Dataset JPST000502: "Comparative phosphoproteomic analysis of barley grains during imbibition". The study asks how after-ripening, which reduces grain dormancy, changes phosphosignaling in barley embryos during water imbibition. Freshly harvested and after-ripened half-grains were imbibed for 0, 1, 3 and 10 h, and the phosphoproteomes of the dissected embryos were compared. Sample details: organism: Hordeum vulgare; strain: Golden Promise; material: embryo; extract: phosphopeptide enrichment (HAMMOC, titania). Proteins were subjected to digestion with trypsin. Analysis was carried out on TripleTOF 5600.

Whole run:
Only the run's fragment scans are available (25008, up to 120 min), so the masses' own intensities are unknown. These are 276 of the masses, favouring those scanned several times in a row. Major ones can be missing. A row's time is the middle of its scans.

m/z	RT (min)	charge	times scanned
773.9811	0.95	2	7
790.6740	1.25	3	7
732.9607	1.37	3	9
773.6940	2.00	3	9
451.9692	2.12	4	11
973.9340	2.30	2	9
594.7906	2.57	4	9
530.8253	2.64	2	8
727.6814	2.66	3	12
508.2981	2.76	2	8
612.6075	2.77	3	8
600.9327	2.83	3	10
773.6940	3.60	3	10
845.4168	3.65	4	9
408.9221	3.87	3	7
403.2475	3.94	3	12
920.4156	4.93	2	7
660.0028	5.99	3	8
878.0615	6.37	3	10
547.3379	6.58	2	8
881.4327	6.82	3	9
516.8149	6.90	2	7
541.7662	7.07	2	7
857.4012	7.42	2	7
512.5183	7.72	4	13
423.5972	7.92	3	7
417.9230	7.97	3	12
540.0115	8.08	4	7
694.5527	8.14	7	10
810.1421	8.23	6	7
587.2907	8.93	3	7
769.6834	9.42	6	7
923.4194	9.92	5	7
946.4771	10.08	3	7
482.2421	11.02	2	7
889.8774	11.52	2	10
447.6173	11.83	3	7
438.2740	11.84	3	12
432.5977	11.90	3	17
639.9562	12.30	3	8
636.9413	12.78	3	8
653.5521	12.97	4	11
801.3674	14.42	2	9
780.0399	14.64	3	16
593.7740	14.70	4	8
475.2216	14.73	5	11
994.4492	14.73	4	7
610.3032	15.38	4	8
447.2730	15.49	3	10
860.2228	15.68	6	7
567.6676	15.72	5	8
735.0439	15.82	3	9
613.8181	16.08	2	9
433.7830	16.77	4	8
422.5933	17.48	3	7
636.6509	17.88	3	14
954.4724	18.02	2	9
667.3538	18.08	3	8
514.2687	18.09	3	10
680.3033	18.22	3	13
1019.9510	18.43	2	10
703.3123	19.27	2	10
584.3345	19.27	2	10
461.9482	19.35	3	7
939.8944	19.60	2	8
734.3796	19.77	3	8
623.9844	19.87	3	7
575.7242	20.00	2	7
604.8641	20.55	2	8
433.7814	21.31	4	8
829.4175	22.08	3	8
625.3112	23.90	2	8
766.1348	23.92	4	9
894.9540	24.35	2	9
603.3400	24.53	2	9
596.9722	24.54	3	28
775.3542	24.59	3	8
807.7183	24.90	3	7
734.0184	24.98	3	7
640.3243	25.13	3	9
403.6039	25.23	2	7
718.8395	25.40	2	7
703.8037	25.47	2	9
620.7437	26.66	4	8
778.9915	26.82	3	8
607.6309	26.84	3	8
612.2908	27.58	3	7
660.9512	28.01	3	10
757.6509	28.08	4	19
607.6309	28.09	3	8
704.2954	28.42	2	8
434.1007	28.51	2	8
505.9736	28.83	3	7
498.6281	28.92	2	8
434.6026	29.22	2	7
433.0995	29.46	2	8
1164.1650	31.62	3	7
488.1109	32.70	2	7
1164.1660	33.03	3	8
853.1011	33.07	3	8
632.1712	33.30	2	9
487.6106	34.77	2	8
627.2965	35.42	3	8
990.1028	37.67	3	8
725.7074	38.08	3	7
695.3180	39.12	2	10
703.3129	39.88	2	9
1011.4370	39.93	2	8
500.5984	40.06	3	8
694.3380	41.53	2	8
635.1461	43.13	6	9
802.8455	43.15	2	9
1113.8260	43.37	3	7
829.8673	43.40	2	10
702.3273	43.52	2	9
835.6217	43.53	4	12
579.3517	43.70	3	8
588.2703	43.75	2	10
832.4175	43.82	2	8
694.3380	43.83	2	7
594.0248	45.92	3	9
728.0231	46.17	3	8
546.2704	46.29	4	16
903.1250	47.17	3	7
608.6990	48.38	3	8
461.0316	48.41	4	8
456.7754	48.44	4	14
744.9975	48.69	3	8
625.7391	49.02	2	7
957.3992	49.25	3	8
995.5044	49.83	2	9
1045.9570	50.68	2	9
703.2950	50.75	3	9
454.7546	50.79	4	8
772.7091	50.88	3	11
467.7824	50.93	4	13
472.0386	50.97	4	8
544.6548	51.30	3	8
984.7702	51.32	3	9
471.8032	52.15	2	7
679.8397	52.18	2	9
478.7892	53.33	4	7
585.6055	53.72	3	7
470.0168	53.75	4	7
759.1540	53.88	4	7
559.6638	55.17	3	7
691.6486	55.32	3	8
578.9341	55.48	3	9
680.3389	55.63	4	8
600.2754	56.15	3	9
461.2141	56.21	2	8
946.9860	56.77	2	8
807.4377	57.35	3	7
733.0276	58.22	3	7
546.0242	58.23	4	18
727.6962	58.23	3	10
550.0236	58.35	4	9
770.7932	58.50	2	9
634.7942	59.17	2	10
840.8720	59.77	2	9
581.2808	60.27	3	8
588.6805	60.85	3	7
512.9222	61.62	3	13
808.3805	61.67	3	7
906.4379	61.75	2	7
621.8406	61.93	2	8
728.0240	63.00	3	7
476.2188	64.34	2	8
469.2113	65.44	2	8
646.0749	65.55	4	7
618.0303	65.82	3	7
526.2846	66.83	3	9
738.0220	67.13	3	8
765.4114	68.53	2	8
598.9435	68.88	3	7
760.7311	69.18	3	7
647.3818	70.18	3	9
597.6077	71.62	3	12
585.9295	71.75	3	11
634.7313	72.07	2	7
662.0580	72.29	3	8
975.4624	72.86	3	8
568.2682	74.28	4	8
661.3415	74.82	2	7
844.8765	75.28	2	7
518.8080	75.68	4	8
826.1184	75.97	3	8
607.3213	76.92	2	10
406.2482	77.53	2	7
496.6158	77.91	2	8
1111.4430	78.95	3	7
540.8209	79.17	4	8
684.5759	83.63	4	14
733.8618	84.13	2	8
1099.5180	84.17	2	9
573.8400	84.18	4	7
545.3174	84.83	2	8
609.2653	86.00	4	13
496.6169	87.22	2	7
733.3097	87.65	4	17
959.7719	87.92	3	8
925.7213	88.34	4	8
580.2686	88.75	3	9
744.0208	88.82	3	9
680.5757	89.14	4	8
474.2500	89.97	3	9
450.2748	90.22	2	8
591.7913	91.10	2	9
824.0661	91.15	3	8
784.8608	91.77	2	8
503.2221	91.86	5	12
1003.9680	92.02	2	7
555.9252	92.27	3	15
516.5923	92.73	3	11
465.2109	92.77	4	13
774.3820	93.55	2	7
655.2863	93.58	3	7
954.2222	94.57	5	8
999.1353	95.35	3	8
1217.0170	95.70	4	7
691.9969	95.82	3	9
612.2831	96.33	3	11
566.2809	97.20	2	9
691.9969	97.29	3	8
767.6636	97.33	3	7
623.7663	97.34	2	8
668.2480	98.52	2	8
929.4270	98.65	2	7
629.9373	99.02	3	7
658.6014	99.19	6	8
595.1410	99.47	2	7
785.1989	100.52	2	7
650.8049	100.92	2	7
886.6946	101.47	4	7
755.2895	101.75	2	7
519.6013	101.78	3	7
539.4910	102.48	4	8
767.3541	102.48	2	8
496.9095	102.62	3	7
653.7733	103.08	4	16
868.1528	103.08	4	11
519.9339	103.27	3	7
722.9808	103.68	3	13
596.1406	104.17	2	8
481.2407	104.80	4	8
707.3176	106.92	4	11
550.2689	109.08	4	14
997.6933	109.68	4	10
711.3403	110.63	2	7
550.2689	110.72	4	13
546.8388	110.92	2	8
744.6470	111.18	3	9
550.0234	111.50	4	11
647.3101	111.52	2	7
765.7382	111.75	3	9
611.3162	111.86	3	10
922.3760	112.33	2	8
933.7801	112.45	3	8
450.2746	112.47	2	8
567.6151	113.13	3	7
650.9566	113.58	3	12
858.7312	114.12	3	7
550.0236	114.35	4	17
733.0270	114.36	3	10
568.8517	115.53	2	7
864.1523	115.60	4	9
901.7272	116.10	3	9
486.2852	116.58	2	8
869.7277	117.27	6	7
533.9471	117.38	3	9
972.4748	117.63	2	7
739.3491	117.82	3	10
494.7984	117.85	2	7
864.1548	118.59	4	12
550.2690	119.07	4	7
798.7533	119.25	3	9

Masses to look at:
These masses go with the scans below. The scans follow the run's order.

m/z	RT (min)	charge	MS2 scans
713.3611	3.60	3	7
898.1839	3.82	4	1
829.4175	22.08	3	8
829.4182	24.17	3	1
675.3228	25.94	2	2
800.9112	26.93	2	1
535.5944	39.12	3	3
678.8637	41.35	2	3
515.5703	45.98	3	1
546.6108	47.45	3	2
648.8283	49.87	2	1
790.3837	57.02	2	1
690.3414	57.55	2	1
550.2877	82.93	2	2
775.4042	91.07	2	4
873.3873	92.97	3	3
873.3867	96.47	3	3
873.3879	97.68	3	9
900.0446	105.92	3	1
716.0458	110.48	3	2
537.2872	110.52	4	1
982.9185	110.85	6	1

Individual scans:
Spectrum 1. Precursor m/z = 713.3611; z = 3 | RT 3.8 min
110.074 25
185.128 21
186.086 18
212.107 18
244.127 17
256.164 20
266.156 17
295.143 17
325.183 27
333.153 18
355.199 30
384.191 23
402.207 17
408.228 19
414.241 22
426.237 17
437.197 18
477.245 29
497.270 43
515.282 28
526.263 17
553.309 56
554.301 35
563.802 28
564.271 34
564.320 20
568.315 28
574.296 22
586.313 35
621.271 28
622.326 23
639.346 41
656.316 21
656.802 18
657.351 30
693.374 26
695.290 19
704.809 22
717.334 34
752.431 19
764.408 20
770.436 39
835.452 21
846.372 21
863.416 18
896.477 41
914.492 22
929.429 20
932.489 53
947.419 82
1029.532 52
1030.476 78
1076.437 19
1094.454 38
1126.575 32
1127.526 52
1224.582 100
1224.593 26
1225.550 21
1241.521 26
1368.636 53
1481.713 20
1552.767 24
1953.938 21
Matched peaks: 553.31 is y_5 | 1030.48 is y_10 | 1127.53 is y_11 | 564.27 is y_11(2+) | 1224.58 is y_12 | 656.32 is y_13(2+) | 1368.64 is y_14 | 1481.71 is y_15 | 1552.77 is y_16 | 1953.94 is y_21 | 185.13 is b_2 | 256.16 is b_3 | 414.24 is b_5 | 515.28 is b_6 | 586.31 is b_7 | 657.35 is b_8 | 770.44 is b_9 | 914.49 is b_11 | 622.33 is y_6-H3PO4 | 693.37 is y_7-H3PO4 | 764.41 is y_8-H3PO4 | 835.45 is y_9-H3PO4 | 932.49 is y_10-H3PO4 | 1029.53 is y_11-H3PO4 | 563.80 is y_12-H3PO4(2+) | 325.18 is b_4-H2O | 497.27 is b_6-H2O | 568.32 is b_7-H2O | 639.35 is b_8-H2O | 752.43 is b_9-H2O | 896.48 is b_11-H2O | 244.13 is internal-ATA | 355.20 is internal-LGSP | 110.07 is imm(H)
Possible identities:
#1 LAASATAALGSPPPAAAS[Phospho]PTAHK	near certain

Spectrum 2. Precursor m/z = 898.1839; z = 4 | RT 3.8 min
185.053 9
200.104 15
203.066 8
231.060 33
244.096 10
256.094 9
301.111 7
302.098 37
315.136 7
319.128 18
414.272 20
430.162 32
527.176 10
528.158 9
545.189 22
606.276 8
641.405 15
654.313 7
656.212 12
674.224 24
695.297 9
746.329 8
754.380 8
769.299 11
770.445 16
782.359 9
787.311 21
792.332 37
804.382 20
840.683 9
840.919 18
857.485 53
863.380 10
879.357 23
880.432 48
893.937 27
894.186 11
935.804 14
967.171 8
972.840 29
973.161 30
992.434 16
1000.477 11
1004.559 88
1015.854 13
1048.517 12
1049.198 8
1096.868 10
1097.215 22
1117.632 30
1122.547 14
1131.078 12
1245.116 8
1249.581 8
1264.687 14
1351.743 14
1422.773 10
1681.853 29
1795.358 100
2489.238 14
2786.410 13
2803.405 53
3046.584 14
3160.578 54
Matched peaks: 414.27 is y_4 | 641.41 is y_6 | 770.45 is y_7 | 857.49 is y_8 | 1004.56 is y_9 | 1117.63 is y_10 | 1264.69 is y_11 | 1351.74 is y_12 | 1422.77 is y_13 | 1681.85 is y_16 | 1131.08 is y_21(2+) | 754.38 is y_21(3+) | 2489.24 is y_23 | 1245.12 is y_23(2+) | 2803.41 is y_26 | 972.84 is y_27(3+) | 1015.85 is y_28(3+) | 3160.58 is y_29 | 1096.87 is y_30(3+) | 231.06 is b_2 | 302.10 is b_3 | 430.16 is b_4 | 545.19 is b_5 | 674.22 is b_6 | 787.31 is b_7 | 1122.55 is y_21-NH3(2+) | 2786.41 is y_26-NH3 | 527.18 is b_5-H2O | 528.16 is b_5-NH3 | 656.21 is b_6-H2O | 769.30 is b_7-H2O | 203.07 is a_2 | 893.94 is p-NH3(4+) | 1795.36 is p(2+) | 200.10 is internal-AQ | 894.19 is p-NH3(4+)+i
Possible identities:
#1 DDAQDEINTVDLSHNQLSGDASFLFSEARPIGK	near certain

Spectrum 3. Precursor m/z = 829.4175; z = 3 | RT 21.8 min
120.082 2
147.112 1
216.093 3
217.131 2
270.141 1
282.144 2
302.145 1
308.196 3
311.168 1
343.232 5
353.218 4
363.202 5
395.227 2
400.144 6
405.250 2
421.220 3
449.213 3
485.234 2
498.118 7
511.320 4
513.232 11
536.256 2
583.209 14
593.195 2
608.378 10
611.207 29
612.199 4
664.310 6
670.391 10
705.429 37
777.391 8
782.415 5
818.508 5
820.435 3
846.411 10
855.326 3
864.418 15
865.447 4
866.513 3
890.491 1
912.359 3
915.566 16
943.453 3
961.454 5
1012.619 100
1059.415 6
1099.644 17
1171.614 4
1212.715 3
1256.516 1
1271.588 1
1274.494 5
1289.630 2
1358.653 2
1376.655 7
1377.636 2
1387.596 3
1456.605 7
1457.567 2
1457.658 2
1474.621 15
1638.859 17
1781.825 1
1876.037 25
Matched peaks: 147.11 is y_1 | 343.23 is y_3 | 511.32 is y_5 | 608.38 is y_6 | 705.43 is y_7 | 353.22 is y_7(2+) | 818.51 is y_8 | 915.57 is y_9 | 1012.62 is y_10 | 1099.64 is y_11 | 1212.72 is y_12 | 1876.04 is y_18 | 498.12 is b_4 | 611.21 is b_5 | 855.33 is b_7 | 912.36 is b_8 | 1059.42 is b_9 | 1274.49 is b_11 | 1387.60 is b_12 | 1474.62 is b_13 | 1781.83 is b_16 | 400.14 is b_4-H3PO4 | 513.23 is b_5-H3PO4 | 593.20 is b_5-H2O | 961.45 is b_9-H3PO4 | 1256.52 is b_11-H2O | 1289.63 is b_12-H3PO4 | 1376.66 is b_13-H3PO4 | 1456.61 is b_13-H2O | 583.21 is a_5 | 282.14 is internal-SPP | 308.20 is internal-PPL | 363.20 is internal-PPPA | 395.23 is internal-LSPP | 405.25 is internal-PPLP | 664.31 is internal-PFGFSQ | 120.08 is imm(F)
Possible identities:
#1 SQS[Phospho]DIPFGFSQLSPPLPPPAPVK	likely
#2 S[Phospho]QSDIPFGFSQLSPPLPPPAPVK	long shot
Localization is not certain.

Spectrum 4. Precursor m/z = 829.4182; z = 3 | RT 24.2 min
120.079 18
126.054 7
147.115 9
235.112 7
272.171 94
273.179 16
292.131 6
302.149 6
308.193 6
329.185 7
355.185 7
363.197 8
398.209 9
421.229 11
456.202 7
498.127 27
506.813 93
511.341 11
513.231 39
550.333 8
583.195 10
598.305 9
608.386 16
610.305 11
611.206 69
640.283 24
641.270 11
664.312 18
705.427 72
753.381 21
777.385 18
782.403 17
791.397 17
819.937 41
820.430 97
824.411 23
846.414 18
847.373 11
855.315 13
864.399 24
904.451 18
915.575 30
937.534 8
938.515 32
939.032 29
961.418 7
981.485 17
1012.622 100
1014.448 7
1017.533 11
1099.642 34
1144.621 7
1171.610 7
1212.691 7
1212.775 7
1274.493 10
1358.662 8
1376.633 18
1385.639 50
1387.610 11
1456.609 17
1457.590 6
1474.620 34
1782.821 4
Matched peaks: 147.12 is y_1 | 608.39 is y_6 | 705.43 is y_7 | 915.58 is y_9 | 1012.62 is y_10 | 506.81 is y_10(2+) | 1099.64 is y_11 | 550.33 is y_11(2+) | 938.52 is y_18(2+) | 498.13 is b_4 | 611.21 is b_5 | 855.32 is b_7 | 1274.49 is b_11 | 1387.61 is b_12 | 1474.62 is b_13 | 513.23 is b_5-H3PO4 | 1376.63 is b_13-H3PO4 | 1456.61 is b_13-H2O | 1457.59 is b_13-NH3 | 292.13 is internal-GFS | 302.15 is internal-PFG | 664.31 is internal-PFGFSQ | 120.08 is imm(F)
Possible identities:
#1 S[Phospho]QSDIPFGFSQLSPPLPPPAPVK	very likely
#2 SQS[Phospho]DIPFGFSQLSPPLPPPAPVK	long shot
Localization is not certain.

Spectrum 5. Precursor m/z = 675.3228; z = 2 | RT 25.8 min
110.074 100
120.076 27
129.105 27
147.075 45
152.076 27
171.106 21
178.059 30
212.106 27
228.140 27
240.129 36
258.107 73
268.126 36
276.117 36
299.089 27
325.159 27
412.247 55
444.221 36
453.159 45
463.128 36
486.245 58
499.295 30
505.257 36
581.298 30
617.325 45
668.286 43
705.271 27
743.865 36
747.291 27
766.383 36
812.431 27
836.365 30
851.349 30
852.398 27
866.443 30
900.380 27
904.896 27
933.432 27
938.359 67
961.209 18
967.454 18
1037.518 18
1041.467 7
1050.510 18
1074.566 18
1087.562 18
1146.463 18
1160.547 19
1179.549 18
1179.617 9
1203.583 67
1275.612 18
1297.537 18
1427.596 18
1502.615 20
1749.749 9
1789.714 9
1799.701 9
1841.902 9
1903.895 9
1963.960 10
Matched peaks: 147.08 is y_1 | 276.12 is y_2 | 486.25 is y_4 | 851.35 is y_7 | 412.25 is b_4 | 499.30 is b_5 | 1203.58 is b_11 | 258.11 is y_2-H2O
Possible identities:
#1 LAVQSPTS[Phospho]PLEQ	likely
#2 LAVQSPT[Phospho]SPLEQ	long shot
#3 LAVQS[Phospho]PTSPLEQ	long shot
Localization is not certain.

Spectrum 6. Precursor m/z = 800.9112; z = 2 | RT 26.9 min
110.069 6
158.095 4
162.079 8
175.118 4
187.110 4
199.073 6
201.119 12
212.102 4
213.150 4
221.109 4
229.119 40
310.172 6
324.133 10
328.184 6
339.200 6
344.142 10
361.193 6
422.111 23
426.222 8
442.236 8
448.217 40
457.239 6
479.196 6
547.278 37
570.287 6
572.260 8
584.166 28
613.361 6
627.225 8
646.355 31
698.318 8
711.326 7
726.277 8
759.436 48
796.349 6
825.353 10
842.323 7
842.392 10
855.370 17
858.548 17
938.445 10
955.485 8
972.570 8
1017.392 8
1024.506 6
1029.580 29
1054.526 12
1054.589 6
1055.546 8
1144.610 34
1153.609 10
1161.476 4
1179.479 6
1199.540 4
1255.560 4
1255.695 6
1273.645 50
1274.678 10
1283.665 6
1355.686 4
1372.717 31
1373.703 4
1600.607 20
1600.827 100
Matched peaks: 175.12 is y_1 | 448.22 is y_4 | 547.28 is y_5 | 646.36 is y_6 | 759.44 is y_7 | 1029.58 is y_10 | 1144.61 is y_11 | 1273.65 is y_12 | 1372.72 is y_13 | 229.12 is b_2 | 328.18 is b_3 | 572.26 is b_5 | 842.39 is b_8 | 955.49 is b_9 | 1054.53 is b_10 | 1153.61 is b_11 | 158.10 is y_1-NH3 | 1355.69 is y_13-NH3 | 310.17 is b_3-H2O | 825.35 is b_8-NH3 | 938.45 is b_9-NH3 | 201.12 is a_2 | 1600.83 is p | 187.11 is internal-VS
Possible identities:
#1 VEVEDGNVLVVSGER	near certain

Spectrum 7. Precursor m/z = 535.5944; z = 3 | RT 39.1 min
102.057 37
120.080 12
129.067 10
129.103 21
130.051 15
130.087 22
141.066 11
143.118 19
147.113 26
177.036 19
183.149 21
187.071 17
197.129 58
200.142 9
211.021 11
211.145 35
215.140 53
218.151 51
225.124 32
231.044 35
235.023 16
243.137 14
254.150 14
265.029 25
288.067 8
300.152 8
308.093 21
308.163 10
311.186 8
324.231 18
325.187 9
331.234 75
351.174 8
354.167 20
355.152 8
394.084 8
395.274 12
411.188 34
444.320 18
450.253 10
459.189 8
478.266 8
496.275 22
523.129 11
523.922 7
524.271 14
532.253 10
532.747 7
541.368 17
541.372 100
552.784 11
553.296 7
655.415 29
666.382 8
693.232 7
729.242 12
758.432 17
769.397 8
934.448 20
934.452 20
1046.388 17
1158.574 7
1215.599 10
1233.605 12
Matched peaks: 147.11 is y_1 | 218.15 is y_2 | 331.23 is y_3 | 444.32 is y_4 | 541.37 is y_5 | 655.42 is y_6 | 532.25 is y_7(2+) | 1233.61 is y_9 | 243.14 is b_2 | 129.10 is y_1-H2O | 130.09 is y_1-NH3 | 200.14 is y_2-H2O | 225.12 is b_2-H2O | 354.17 is b_3-H2O | 411.19 is b_4-H2O | 524.27 is b_5-H2O | 1046.39 is b_7-H2O | 102.06 is a_1 | 215.14 is a_2 | 183.15 is internal-PI-CO | 187.07 is internal-EG | 211.15 is internal-PI | 324.23 is internal-PII | 325.19 is internal-NPI | 523.13 is internal-C[Glutathione]N | 693.23 is internal-GIC[Glutathione]N
Possible identities:
#1 ELEGIC[Glutathione]NPIIAK	toss-up
#2 ELEGLC[Glutathione]NPIIAK	toss-up
Mass alone cannot separate the I and L versions.

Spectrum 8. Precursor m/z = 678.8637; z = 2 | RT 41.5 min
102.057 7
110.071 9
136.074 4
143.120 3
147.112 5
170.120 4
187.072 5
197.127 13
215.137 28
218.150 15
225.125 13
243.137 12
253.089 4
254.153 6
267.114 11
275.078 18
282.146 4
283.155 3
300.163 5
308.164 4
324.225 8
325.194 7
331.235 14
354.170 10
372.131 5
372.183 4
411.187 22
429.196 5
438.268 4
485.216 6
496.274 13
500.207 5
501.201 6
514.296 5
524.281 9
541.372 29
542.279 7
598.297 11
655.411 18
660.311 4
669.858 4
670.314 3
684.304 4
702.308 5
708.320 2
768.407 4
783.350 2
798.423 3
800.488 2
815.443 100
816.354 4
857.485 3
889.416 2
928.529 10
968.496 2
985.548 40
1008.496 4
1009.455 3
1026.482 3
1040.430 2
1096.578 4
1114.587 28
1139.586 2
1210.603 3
Matched peaks: 147.11 is y_1 | 218.15 is y_2 | 331.24 is y_3 | 541.37 is y_5 | 655.41 is y_6 | 815.44 is y_7 | 928.53 is y_8 | 985.55 is y_9 | 1114.59 is y_10 | 243.14 is b_2 | 372.18 is b_3 | 429.20 is b_4 | 542.28 is b_5 | 702.31 is b_6 | 816.35 is b_7 | 1026.48 is b_9 | 1139.59 is b_10 | 1210.60 is b_11 | 798.42 is y_7-NH3 | 1096.58 is y_10-H2O | 225.13 is b_2-H2O | 354.17 is b_3-H2O | 411.19 is b_4-H2O | 524.28 is b_5-H2O | 684.30 is b_6-H2O | 1008.50 is b_9-H2O | 1009.46 is b_9-NH3 | 102.06 is a_1 | 215.14 is a_2 | 669.86 is p-H2O(2+) | 187.07 is internal-EG | 275.08 is internal-C[Carbamidomethyl]N | 324.23 is internal-PII | 372.13 is internal-C[Carbamidomethyl]NP | 438.27 is internal-NPII | 485.22 is internal-IC[Carbamidomethyl]NP
Possible identities:
#1 ELEGIC[Carbamidomethyl]NPIIAK	toss-up
#2 ELEGLC[Carbamidomethyl]NPIIAK	toss-up
Mass alone cannot separate the I and L versions.

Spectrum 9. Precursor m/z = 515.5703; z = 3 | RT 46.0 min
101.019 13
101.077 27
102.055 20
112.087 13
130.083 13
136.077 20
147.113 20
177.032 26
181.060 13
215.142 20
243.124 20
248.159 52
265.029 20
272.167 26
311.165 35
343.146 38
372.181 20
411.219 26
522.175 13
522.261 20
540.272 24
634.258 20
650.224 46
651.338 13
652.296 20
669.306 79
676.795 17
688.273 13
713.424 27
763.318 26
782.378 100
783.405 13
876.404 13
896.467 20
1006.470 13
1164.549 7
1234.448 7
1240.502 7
Matched peaks: 147.11 is y_1 | 248.16 is y_2 | 411.22 is y_3 | 540.27 is y_4 | 669.31 is y_5 | 782.38 is y_6 | 522.18 is b_2 | 650.22 is b_3 | 763.32 is b_4 | 876.40 is b_5 | 522.26 is y_4-H2O | 102.06 is imm(E) | 136.08 is imm(Y)
Possible identities:
#1 LC[Glutathione]QLLEEYTK	very likely

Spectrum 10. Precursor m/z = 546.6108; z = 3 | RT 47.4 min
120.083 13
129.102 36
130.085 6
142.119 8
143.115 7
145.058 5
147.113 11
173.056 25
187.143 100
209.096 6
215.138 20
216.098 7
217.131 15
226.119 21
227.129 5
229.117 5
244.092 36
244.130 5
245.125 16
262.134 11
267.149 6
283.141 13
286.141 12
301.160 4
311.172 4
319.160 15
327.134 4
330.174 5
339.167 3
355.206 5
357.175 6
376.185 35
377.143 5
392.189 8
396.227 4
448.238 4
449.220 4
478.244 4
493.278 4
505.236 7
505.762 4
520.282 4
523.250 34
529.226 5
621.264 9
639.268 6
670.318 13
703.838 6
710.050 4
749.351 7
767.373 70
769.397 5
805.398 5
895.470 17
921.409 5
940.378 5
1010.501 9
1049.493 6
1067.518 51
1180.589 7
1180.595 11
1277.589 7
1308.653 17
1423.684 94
Matched peaks: 147.11 is y_1 | 319.16 is y_3 | 376.19 is y_4 | 523.25 is y_5 | 262.13 is y_5(2+) | 670.32 is y_6 | 767.37 is y_7 | 895.47 is y_8 | 448.24 is y_8(2+) | 1010.50 is y_9 | 1067.52 is y_10 | 1180.60 is y_11 | 1308.65 is y_13 | 1423.68 is y_14 | 215.14 is b_2 | 129.10 is y_1-H2O | 130.09 is y_1-NH3 | 244.13 is y_2-H2O | 505.24 is y_5-H2O | 749.35 is y_7-H2O | 1049.49 is y_10-H2O | 703.84 is y_14-NH3(2+) | 187.14 is a_2 | 173.06 is internal-DG | 229.12 is internal-LD | 244.09 is internal-DGA | 286.14 is internal-LDG | 357.18 is internal-LDGA | 377.14 is internal-FGGD | 449.22 is internal-PFFG | 621.26 is internal-PFFGGD | 120.08 is imm(F)
Possible identities:
#1 TLDGALGDKPFFGGDK	near certain

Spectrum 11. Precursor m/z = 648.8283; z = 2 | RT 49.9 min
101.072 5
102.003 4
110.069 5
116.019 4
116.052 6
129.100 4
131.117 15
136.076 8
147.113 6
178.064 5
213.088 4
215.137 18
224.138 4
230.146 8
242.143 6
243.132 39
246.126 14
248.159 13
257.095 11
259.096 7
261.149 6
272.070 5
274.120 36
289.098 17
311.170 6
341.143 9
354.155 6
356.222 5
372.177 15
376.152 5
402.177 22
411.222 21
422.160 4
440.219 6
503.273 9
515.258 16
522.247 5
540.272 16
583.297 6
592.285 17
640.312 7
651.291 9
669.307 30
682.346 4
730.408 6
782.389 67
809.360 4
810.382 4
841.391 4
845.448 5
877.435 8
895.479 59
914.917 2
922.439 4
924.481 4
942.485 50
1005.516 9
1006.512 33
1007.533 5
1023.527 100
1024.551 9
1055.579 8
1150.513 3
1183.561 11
Against scan 9, the neutral mass is about 248.05 Da lighter. Shared peaks include that scan's y_1, y_2, y_3, y_4, y_5 and y_6. Shifted by that mass: scan 9's b_2 to 274.12, b_3 to 402.18, b_4 to 515.26.
Matched peaks: 147.11 is y_1 | 248.16 is y_2 | 411.22 is y_3 | 540.27 is y_4 | 669.31 is y_5 | 782.39 is y_6 | 895.48 is y_7 | 1023.53 is y_8 | 1183.56 is y_9 | 592.29 is y_9(2+) | 274.12 is b_2 | 402.18 is b_3 | 515.26 is b_4 | 129.10 is y_1-H2O | 230.15 is y_2-H2O | 522.25 is y_4-H2O | 651.29 is y_5-H2O | 1005.52 is y_8-H2O | 1006.51 is y_8-NH3 | 503.27 is y_8-H2O(2+) | 246.13 is a_2 | 640.31 is p-NH3(2+) | 215.14 is internal-LE-CO | 243.13 is internal-LE | 289.10 is internal-C[Carbamidomethyl]Q | 372.18 is internal-LEE | 136.08 is imm(Y)
Possible identities:
#1 LC[Carbamidomethyl]QLLEEYTK	near certain

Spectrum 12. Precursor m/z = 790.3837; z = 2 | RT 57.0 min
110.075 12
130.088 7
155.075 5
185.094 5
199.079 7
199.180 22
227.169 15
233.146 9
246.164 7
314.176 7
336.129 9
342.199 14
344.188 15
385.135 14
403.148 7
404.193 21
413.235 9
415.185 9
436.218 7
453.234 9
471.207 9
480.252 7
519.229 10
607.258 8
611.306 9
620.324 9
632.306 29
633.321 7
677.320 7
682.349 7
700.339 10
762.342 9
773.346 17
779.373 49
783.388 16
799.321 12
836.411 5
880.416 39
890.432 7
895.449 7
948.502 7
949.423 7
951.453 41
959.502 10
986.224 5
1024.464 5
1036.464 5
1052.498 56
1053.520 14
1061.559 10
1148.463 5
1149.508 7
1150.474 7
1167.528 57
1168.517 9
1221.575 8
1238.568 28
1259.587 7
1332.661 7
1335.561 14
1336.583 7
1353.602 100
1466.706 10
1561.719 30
Matched peaks: 404.19 is y_3 | 632.31 is y_5 | 779.37 is y_6 | 880.42 is y_7 | 951.45 is y_8 | 1052.50 is y_9 | 1167.53 is y_10 | 1238.57 is y_11 | 1353.60 is y_12 | 342.20 is b_3 | 413.24 is b_4 | 700.34 is b_7 | 1061.56 is b_10 | 1332.66 is b_12 | 762.34 is y_6-NH3 | 1149.51 is y_10-H2O | 1335.56 is y_12-H2O | 1336.58 is y_12-NH3 | 611.31 is b_6-H2O | 682.35 is b_7-H2O | 783.39 is b_8-H2O | 199.18 is a_2 | 403.15 is internal-DADT | 415.19 is internal-IDAD
Possible identities:
#1 LIDADTATFLDRND	near certain

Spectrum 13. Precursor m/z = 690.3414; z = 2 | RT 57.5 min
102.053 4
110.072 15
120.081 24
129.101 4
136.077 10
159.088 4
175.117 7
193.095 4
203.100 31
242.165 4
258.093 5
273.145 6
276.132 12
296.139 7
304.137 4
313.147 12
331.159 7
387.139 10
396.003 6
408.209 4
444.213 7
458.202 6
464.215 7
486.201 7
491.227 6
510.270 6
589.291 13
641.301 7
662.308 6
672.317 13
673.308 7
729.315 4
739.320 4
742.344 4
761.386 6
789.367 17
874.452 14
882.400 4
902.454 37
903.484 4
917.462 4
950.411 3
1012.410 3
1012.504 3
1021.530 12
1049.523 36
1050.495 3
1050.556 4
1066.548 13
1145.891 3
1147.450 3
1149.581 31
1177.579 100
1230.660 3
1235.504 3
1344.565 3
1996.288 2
Matched peaks: 203.10 is y_2 | 331.16 is y_3 | 789.37 is b_6 | 902.45 is b_7 | 1049.52 is b_8 | 1177.58 is b_9 | 589.29 is b_9(2+) | 313.15 is y_3-H2O | 874.45 is a_7 | 1021.53 is a_8 | 1149.58 is a_9 | 276.13 is internal-FQ | 486.20 is internal-C[Carbamidomethyl]PEV | 120.08 is imm(F)
Possible identities:
#1 FRC[Carbamidomethyl]PEVLFQPS	near certain

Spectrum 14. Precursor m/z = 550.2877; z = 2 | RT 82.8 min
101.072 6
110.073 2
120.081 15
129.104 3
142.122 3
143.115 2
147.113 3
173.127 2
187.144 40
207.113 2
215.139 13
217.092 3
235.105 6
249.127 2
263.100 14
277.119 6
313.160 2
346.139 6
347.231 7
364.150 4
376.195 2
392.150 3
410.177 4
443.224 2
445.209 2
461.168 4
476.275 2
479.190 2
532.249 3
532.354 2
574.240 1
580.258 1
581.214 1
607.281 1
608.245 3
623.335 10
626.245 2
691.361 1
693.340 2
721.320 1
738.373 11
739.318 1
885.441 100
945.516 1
Matched peaks: 147.11 is y_1 | 347.23 is y_3 | 476.28 is y_4 | 623.34 is y_5 | 738.37 is y_6 | 885.44 is y_7 | 443.22 is y_7(2+) | 215.14 is b_2 | 129.10 is y_1-H2O | 187.14 is a_2 | 249.13 is internal-FE-CO | 277.12 is internal-FE | 346.14 is internal-FES-H2O | 364.15 is internal-FES | 392.15 is internal-DFE | 120.08 is imm(F)
Possible identities:
#1 TIFDFESIK	near certain

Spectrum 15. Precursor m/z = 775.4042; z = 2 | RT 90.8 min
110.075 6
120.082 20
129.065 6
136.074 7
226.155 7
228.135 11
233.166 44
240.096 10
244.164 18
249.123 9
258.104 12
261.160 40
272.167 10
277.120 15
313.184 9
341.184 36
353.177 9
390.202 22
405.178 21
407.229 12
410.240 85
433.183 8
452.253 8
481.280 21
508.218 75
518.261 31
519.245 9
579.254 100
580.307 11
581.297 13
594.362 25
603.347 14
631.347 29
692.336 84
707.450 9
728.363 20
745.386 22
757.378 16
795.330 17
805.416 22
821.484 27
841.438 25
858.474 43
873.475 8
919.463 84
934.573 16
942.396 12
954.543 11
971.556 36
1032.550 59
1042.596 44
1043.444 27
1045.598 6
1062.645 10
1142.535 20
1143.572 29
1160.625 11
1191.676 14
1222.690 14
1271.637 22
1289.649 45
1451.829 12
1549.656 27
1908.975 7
Matched peaks: 244.16 is y_2 | 508.22 is y_4 | 579.25 is y_5 | 692.34 is y_6 | 805.42 is y_7 | 919.46 is y_8 | 1032.55 is y_9 | 1289.65 is y_11 | 261.16 is b_2 | 390.20 is b_3 | 518.26 is b_4 | 631.35 is b_5 | 745.39 is b_6 | 858.47 is b_7 | 971.56 is b_8 | 1042.60 is b_9 | 226.16 is y_2-H2O | 313.18 is y_3-H3PO4 | 410.24 is y_4-H3PO4 | 481.28 is y_5-H3PO4 | 594.36 is y_6-H3PO4 | 707.45 is y_7-H3PO4 | 821.48 is y_8-H3PO4 | 934.57 is y_9-H3PO4 | 1062.65 is y_10-H3PO4 | 1143.57 is y_10-NH3 | 1191.68 is y_11-H3PO4 | 1271.64 is y_11-H2O | 728.36 is b_6-NH3 | 841.44 is b_7-NH3 | 954.54 is b_8-NH3 | 233.17 is a_2 | 603.35 is a_5 | 228.14 is internal-LN | 249.12 is internal-FE-CO | 277.12 is internal-FE | 405.18 is internal-FEQ | 120.08 is imm(F)
Possible identities:
#1 IFEQLNIIAPS[Phospho]PK	near certain

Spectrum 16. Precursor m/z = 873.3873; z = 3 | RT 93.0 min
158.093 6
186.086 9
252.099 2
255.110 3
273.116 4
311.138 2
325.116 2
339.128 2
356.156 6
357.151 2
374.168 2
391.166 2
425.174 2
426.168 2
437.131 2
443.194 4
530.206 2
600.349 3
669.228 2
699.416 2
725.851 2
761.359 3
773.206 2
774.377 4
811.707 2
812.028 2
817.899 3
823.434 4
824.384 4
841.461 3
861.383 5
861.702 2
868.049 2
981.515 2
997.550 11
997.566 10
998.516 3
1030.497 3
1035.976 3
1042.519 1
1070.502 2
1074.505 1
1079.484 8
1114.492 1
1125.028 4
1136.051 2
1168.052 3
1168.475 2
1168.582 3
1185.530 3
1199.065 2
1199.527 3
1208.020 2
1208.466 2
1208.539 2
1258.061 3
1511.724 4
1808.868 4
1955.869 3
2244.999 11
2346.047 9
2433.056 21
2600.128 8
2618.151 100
Matched peaks: 699.42 is y_6 | 997.55 is y_9 | 725.85 is y_13(2+) | 761.36 is y_14(2+) | 817.90 is y_15(2+) | 1808.87 is y_17 | 1955.87 is y_18 | 1035.98 is y_19(2+) | 1079.48 is y_20(2+) | 2245.00 is y_21 | 2346.05 is y_22 | 2433.06 is y_23 | 186.09 is b_2 | 273.12 is b_3 | 374.17 is b_4 | 1168.48 is b_12 | 1030.50 is y_20-H3PO4(2+) | 1114.49 is y_21-NH3(2+) | 1168.05 is y_23-H3PO4(2+) | 1208.02 is y_23-H2O(2+) | 1208.54 is y_23-NH3(2+) | 255.11 is b_3-H2O | 356.16 is b_4-H2O | 443.19 is b_5-H2O | 158.09 is a_2 | 2618.15 is p | 437.13 is internal-SSDM[Oxidation]
Possible identities:
#1 NASTSSDM[Oxidation]SSLASQGT[Phospho]PSNSAPLRR	likely
#2 NASTSSDM[Oxidation]SSLAS[Phospho]QGTPSNSAPLRR	long shot
Localization is not certain.

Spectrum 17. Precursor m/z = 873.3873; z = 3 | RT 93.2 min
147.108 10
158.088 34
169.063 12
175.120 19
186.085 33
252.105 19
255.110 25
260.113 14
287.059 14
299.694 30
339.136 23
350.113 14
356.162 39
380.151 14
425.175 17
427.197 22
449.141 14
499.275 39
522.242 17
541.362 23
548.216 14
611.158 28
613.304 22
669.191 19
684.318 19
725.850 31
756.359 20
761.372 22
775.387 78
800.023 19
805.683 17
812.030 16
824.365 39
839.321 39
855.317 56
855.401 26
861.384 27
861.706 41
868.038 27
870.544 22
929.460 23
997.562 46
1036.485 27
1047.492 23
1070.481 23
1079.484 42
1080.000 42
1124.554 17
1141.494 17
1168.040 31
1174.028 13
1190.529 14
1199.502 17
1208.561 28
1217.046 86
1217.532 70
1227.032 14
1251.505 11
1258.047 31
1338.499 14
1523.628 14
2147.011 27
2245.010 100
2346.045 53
Matched peaks: 175.12 is y_1 | 541.36 is y_4 | 997.56 is y_9 | 725.85 is y_13(2+) | 761.37 is y_14(2+) | 1079.48 is y_20(2+) | 2245.01 is y_21 | 2346.05 is y_22 | 1217.05 is y_23(2+) | 186.09 is b_2 | 929.46 is y_18-H3PO4(2+) | 1047.49 is y_20-CH4SO(2+) | 1070.48 is y_20-H2O(2+) | 2147.01 is y_21-H3PO4 | 1124.55 is y_22-H3PO4(2+) | 169.06 is b_2-NH3 | 255.11 is b_3-H2O | 356.16 is b_4-H2O | 1523.63 is b_16-H3PO4
Possible identities:
#1 NASTSSDM[Oxidation]SSLASQGT[Phospho]PSNSAPLRR	toss-up
#2 NASTSSDM[Oxidation]SSLAS[Phospho]QGTPSNSAPLRR	long shot
Localization is not certain.

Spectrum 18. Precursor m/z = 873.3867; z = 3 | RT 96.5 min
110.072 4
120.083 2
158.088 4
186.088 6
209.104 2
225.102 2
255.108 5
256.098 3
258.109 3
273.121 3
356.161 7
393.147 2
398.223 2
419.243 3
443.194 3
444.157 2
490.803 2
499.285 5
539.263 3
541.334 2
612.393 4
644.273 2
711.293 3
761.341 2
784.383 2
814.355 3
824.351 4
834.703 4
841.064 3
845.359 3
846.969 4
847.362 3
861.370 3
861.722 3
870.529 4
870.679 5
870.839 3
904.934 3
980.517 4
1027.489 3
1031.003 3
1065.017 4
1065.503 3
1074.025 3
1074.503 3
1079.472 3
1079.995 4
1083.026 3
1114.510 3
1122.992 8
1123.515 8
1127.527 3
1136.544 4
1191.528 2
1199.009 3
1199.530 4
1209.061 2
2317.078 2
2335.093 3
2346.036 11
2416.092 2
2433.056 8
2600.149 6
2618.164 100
Matched peaks: 612.39 is y_5 | 499.29 is y_9(2+) | 904.93 is y_17(2+) | 1079.47 is y_20(2+) | 1122.99 is y_21(2+) | 2346.04 is y_22 | 2433.06 is y_23 | 186.09 is b_2 | 273.12 is b_3 | 980.52 is y_9-NH3 | 1074.03 is y_21-H3PO4(2+) | 2335.09 is y_23-H3PO4 | 2416.09 is y_23-NH3 | 255.11 is b_3-H2O | 356.16 is b_4-H2O | 443.19 is b_5-H2O
Possible identities:
#1 NASTSSDM[Oxidation]SSLASQGT[Phospho]PSNSAPLRR	long shot
#2 NASTSSDM[Oxidation]S[Phospho]SLASQGTPSNSAPLRR	long shot
#3 NASTSSDM[Oxidation]SS[Phospho]LASQGTPSNSAPLRR	long shot
#4 NASTSSDM[Oxidation]SSLAS[Phospho]QGTPSNSAPLRR	long shot
Localization is not certain.

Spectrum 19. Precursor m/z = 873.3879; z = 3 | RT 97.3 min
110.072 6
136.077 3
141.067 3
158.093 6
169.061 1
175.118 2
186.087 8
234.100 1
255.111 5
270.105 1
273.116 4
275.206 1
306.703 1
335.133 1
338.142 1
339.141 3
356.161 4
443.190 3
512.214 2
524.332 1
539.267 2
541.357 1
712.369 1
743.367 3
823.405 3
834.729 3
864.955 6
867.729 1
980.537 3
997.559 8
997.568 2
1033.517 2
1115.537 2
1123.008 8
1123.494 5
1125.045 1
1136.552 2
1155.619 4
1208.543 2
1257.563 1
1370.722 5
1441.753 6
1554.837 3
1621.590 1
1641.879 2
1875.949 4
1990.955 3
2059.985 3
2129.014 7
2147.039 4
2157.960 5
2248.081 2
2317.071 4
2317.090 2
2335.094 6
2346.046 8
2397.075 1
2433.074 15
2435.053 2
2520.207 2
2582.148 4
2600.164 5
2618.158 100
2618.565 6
Matched peaks: 175.12 is y_1 | 541.36 is y_4 | 306.70 is y_5(2+) | 997.56 is y_9 | 1155.62 is y_11 | 1370.72 is y_13 | 1441.75 is y_14 | 1554.84 is y_15 | 1641.88 is y_16 | 864.96 is y_17(2+) | 1875.95 is y_18 | 1990.96 is y_19 | 2157.96 is y_20 | 1123.01 is y_21(2+) | 2346.05 is y_22 | 2433.07 is y_23 | 186.09 is b_2 | 273.12 is b_3 | 1621.59 is b_16 | 524.33 is y_4-NH3 | 980.54 is y_9-NH3 | 712.37 is y_14-H2O(2+) | 2059.99 is y_20-H3PO4 | 2147.04 is y_21-H3PO4 | 2248.08 is y_22-H3PO4 | 2335.09 is y_23-H3PO4 | 1208.54 is y_23-NH3(2+) | 169.06 is b_2-NH3 | 255.11 is b_3-H2O | 356.16 is b_4-H2O | 443.19 is b_5-H2O | 158.09 is a_2 | 867.73 is p-NH3(3+) | 2618.16 is p
Possible identities:
#1 NASTSS[Phospho]DM[Oxidation]SSLASQGTPSNSAPLRR	toss-up
#2 NASTS[Phospho]SDM[Oxidation]SSLASQGTPSNSAPLRR	long shot
Localization is not certain.

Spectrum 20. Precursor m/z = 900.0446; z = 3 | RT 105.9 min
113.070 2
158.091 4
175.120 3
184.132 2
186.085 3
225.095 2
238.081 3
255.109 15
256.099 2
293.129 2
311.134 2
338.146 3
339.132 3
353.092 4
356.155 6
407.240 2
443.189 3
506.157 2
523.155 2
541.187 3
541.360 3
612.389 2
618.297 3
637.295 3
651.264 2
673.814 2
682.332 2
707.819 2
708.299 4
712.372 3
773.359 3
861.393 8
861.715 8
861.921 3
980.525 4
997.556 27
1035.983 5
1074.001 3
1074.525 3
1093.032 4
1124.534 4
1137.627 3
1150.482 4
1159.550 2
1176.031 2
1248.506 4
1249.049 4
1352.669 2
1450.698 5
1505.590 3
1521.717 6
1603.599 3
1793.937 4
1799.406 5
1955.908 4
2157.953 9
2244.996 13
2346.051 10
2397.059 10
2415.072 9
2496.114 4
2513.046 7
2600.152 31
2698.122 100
Matched peaks: 175.12 is y_1 | 541.36 is y_4 | 612.39 is y_5 | 407.24 is y_7(2+) | 997.56 is y_9 | 618.30 is y_11(2+) | 682.33 is y_12(2+) | 1450.70 is y_13 | 1521.72 is y_14 | 1955.91 is y_18 | 1035.98 is y_19(2+) | 2157.95 is y_20 | 2245.00 is y_21 | 2346.05 is y_22 | 2513.05 is y_23 | 186.09 is b_2 | 353.09 is b_3 | 980.53 is y_9-NH3 | 1137.63 is y_11-H3PO4 | 673.81 is y_12-NH3(2+) | 712.37 is y_14-H3PO4(2+) | 1074.00 is y_21-H3PO4(2+) | 1124.53 is y_22-H3PO4(2+) | 2415.07 is y_23-H3PO4 | 1248.51 is y_23-NH3(2+) | 255.11 is b_3-H3PO4 | 356.16 is b_4-H3PO4 | 443.19 is b_5-H3PO4 | 523.16 is b_5-H2O | 1150.48 is b_12-H3PO4 | 1603.60 is b_16-H3PO4 | 158.09 is a_2 | 2698.12 is p
Possible identities:
#1 NAS[Phospho]TSSDM[Oxidation]SSLASQGT[Phospho]PSNSAPLRR	very likely

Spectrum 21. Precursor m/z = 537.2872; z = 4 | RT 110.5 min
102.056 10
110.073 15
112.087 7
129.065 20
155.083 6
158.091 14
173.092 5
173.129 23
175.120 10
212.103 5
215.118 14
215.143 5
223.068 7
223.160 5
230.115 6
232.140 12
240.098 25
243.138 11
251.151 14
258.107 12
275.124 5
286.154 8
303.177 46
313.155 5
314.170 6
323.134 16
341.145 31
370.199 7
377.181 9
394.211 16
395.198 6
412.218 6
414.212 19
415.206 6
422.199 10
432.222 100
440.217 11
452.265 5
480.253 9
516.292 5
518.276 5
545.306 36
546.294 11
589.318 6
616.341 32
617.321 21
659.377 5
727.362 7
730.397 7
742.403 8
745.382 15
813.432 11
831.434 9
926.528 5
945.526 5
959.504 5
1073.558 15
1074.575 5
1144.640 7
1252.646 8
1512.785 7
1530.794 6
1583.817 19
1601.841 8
Matched peaks: 175.12 is y_1 | 232.14 is y_2 | 303.18 is y_3 | 432.22 is y_4 | 545.31 is y_5 | 616.34 is y_6 | 745.38 is y_7 | 959.50 is y_9 | 480.25 is y_9(2+) | 730.40 is y_13(2+) | 258.11 is b_2 | 1530.79 is b_14 | 1601.84 is b_15 | 158.09 is y_1-NH3 | 286.15 is y_3-NH3 | 414.21 is y_4-H2O | 727.36 is y_7-H2O | 240.10 is b_2-H2O | 341.15 is b_3-H2O | 440.22 is b_4-H2O | 1512.79 is b_14-H2O | 1583.82 is b_15-H2O | 102.06 is a_1 | 230.12 is a_2 | 129.07 is internal-AG | 251.15 is internal-LH | 275.12 is internal-HH | 314.17 is internal-LEA | 110.07 is imm(H) | 112.09 is imm(R-NH3)
Possible identities:
#1 EQTVAGTLHHLTLEALEAGR	near certain

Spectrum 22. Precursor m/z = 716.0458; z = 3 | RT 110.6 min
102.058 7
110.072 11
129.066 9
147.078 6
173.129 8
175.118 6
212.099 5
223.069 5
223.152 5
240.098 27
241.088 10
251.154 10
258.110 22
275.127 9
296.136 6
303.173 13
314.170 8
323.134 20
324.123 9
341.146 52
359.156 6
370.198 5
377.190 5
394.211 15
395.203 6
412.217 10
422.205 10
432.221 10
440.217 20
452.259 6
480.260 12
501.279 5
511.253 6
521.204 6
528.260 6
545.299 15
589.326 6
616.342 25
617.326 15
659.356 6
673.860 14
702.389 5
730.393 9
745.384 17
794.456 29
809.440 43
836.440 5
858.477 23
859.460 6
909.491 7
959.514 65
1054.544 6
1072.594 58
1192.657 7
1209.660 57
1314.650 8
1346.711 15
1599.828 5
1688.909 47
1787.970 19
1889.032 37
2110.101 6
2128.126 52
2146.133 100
The same neutral mass as scan 21, at another charge and at about the same time. Shared peaks include scan 21's y_3, y_4, y_5, y_6, y_7, y_9, y_9(2+) and y_13(2+).
Matched peaks: 175.12 is y_1 | 303.17 is y_3 | 432.22 is y_4 | 545.30 is y_5 | 616.34 is y_6 | 745.38 is y_7 | 858.48 is y_8 | 959.51 is y_9 | 480.26 is y_9(2+) | 1072.59 is y_10 | 1209.66 is y_11 | 1346.71 is y_12 | 673.86 is y_12(2+) | 730.39 is y_13(2+) | 809.44 is y_15(2+) | 1688.91 is y_16 | 1787.97 is y_17 | 1889.03 is y_18 | 258.11 is b_2 | 359.16 is b_3 | 836.44 is y_16-NH3(2+) | 240.10 is b_2-H2O | 341.15 is b_3-H2O | 440.22 is b_4-H2O | 511.25 is b_5-H2O | 2146.13 is p | 129.07 is internal-AG | 275.13 is internal-HH | 314.17 is internal-LEA | 110.07 is imm(H)
Possible identities:
#1 EQTVAGTLHHLTLEALEAGR	near certain

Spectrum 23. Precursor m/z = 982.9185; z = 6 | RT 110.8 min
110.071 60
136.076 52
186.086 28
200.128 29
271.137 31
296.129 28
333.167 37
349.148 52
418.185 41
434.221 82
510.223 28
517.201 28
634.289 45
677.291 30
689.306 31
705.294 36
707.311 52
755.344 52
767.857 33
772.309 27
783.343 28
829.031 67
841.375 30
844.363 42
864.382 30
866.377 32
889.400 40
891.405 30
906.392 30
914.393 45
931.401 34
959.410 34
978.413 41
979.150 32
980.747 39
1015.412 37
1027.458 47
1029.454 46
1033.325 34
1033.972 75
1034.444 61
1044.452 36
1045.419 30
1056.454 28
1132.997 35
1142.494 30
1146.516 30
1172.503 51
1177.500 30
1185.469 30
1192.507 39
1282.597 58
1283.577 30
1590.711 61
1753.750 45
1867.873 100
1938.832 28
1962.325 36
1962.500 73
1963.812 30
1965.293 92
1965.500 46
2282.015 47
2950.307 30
Matched peaks: nothing assigned
Possible identities: unassigned

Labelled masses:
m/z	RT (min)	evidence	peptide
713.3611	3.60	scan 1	LAASATAALGSPPPAAAS[Phospho]PTAHK
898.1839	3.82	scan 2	DDAQDEINTVDLSHNQLSGDASFLFSEARPIGK
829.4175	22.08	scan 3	SQS[Phospho]DIPFGFSQLSPPLPPPAPVK (site uncertain)
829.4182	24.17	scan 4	S[Phospho]QSDIPFGFSQLSPPLPPPAPVK (site uncertain)
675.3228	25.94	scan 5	LAVQSPTS[Phospho]PLEQ (site uncertain)
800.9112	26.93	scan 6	VEVEDGNVLVVSGER
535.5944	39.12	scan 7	ELEGIC[Glutathione]NPIIAK (I or L uncertain)
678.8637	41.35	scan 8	ELEGIC[Carbamidomethyl]NPIIAK (I or L uncertain)
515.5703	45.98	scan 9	LC[Glutathione]QLLEEYTK
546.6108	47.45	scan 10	TLDGALGDKPFFGGDK
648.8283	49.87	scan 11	LC[Carbamidomethyl]QLLEEYTK
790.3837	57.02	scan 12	LIDADTATFLDRND
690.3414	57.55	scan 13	FRC[Carbamidomethyl]PEVLFQPS
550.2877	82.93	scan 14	TIFDFESIK
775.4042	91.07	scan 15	IFEQLNIIAPS[Phospho]PK
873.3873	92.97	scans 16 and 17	NASTSSDM[Oxidation]SSLASQGT[Phospho]PSNSAPLRR (site uncertain)
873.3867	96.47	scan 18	NASTSSDM[Oxidation]SSLASQGT[Phospho]PSNSAPLRR (only a guess)
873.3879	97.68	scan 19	NASTSS[Phospho]DM[Oxidation]SSLASQGTPSNSAPLRR (site uncertain)
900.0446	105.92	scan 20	NAS[Phospho]TSSDM[Oxidation]SSLASQGT[Phospho]PSNSAPLRR
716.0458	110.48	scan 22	EQTVAGTLHHLTLEALEAGR
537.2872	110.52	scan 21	EQTVAGTLHHLTLEALEAGR
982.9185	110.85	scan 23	unlabelled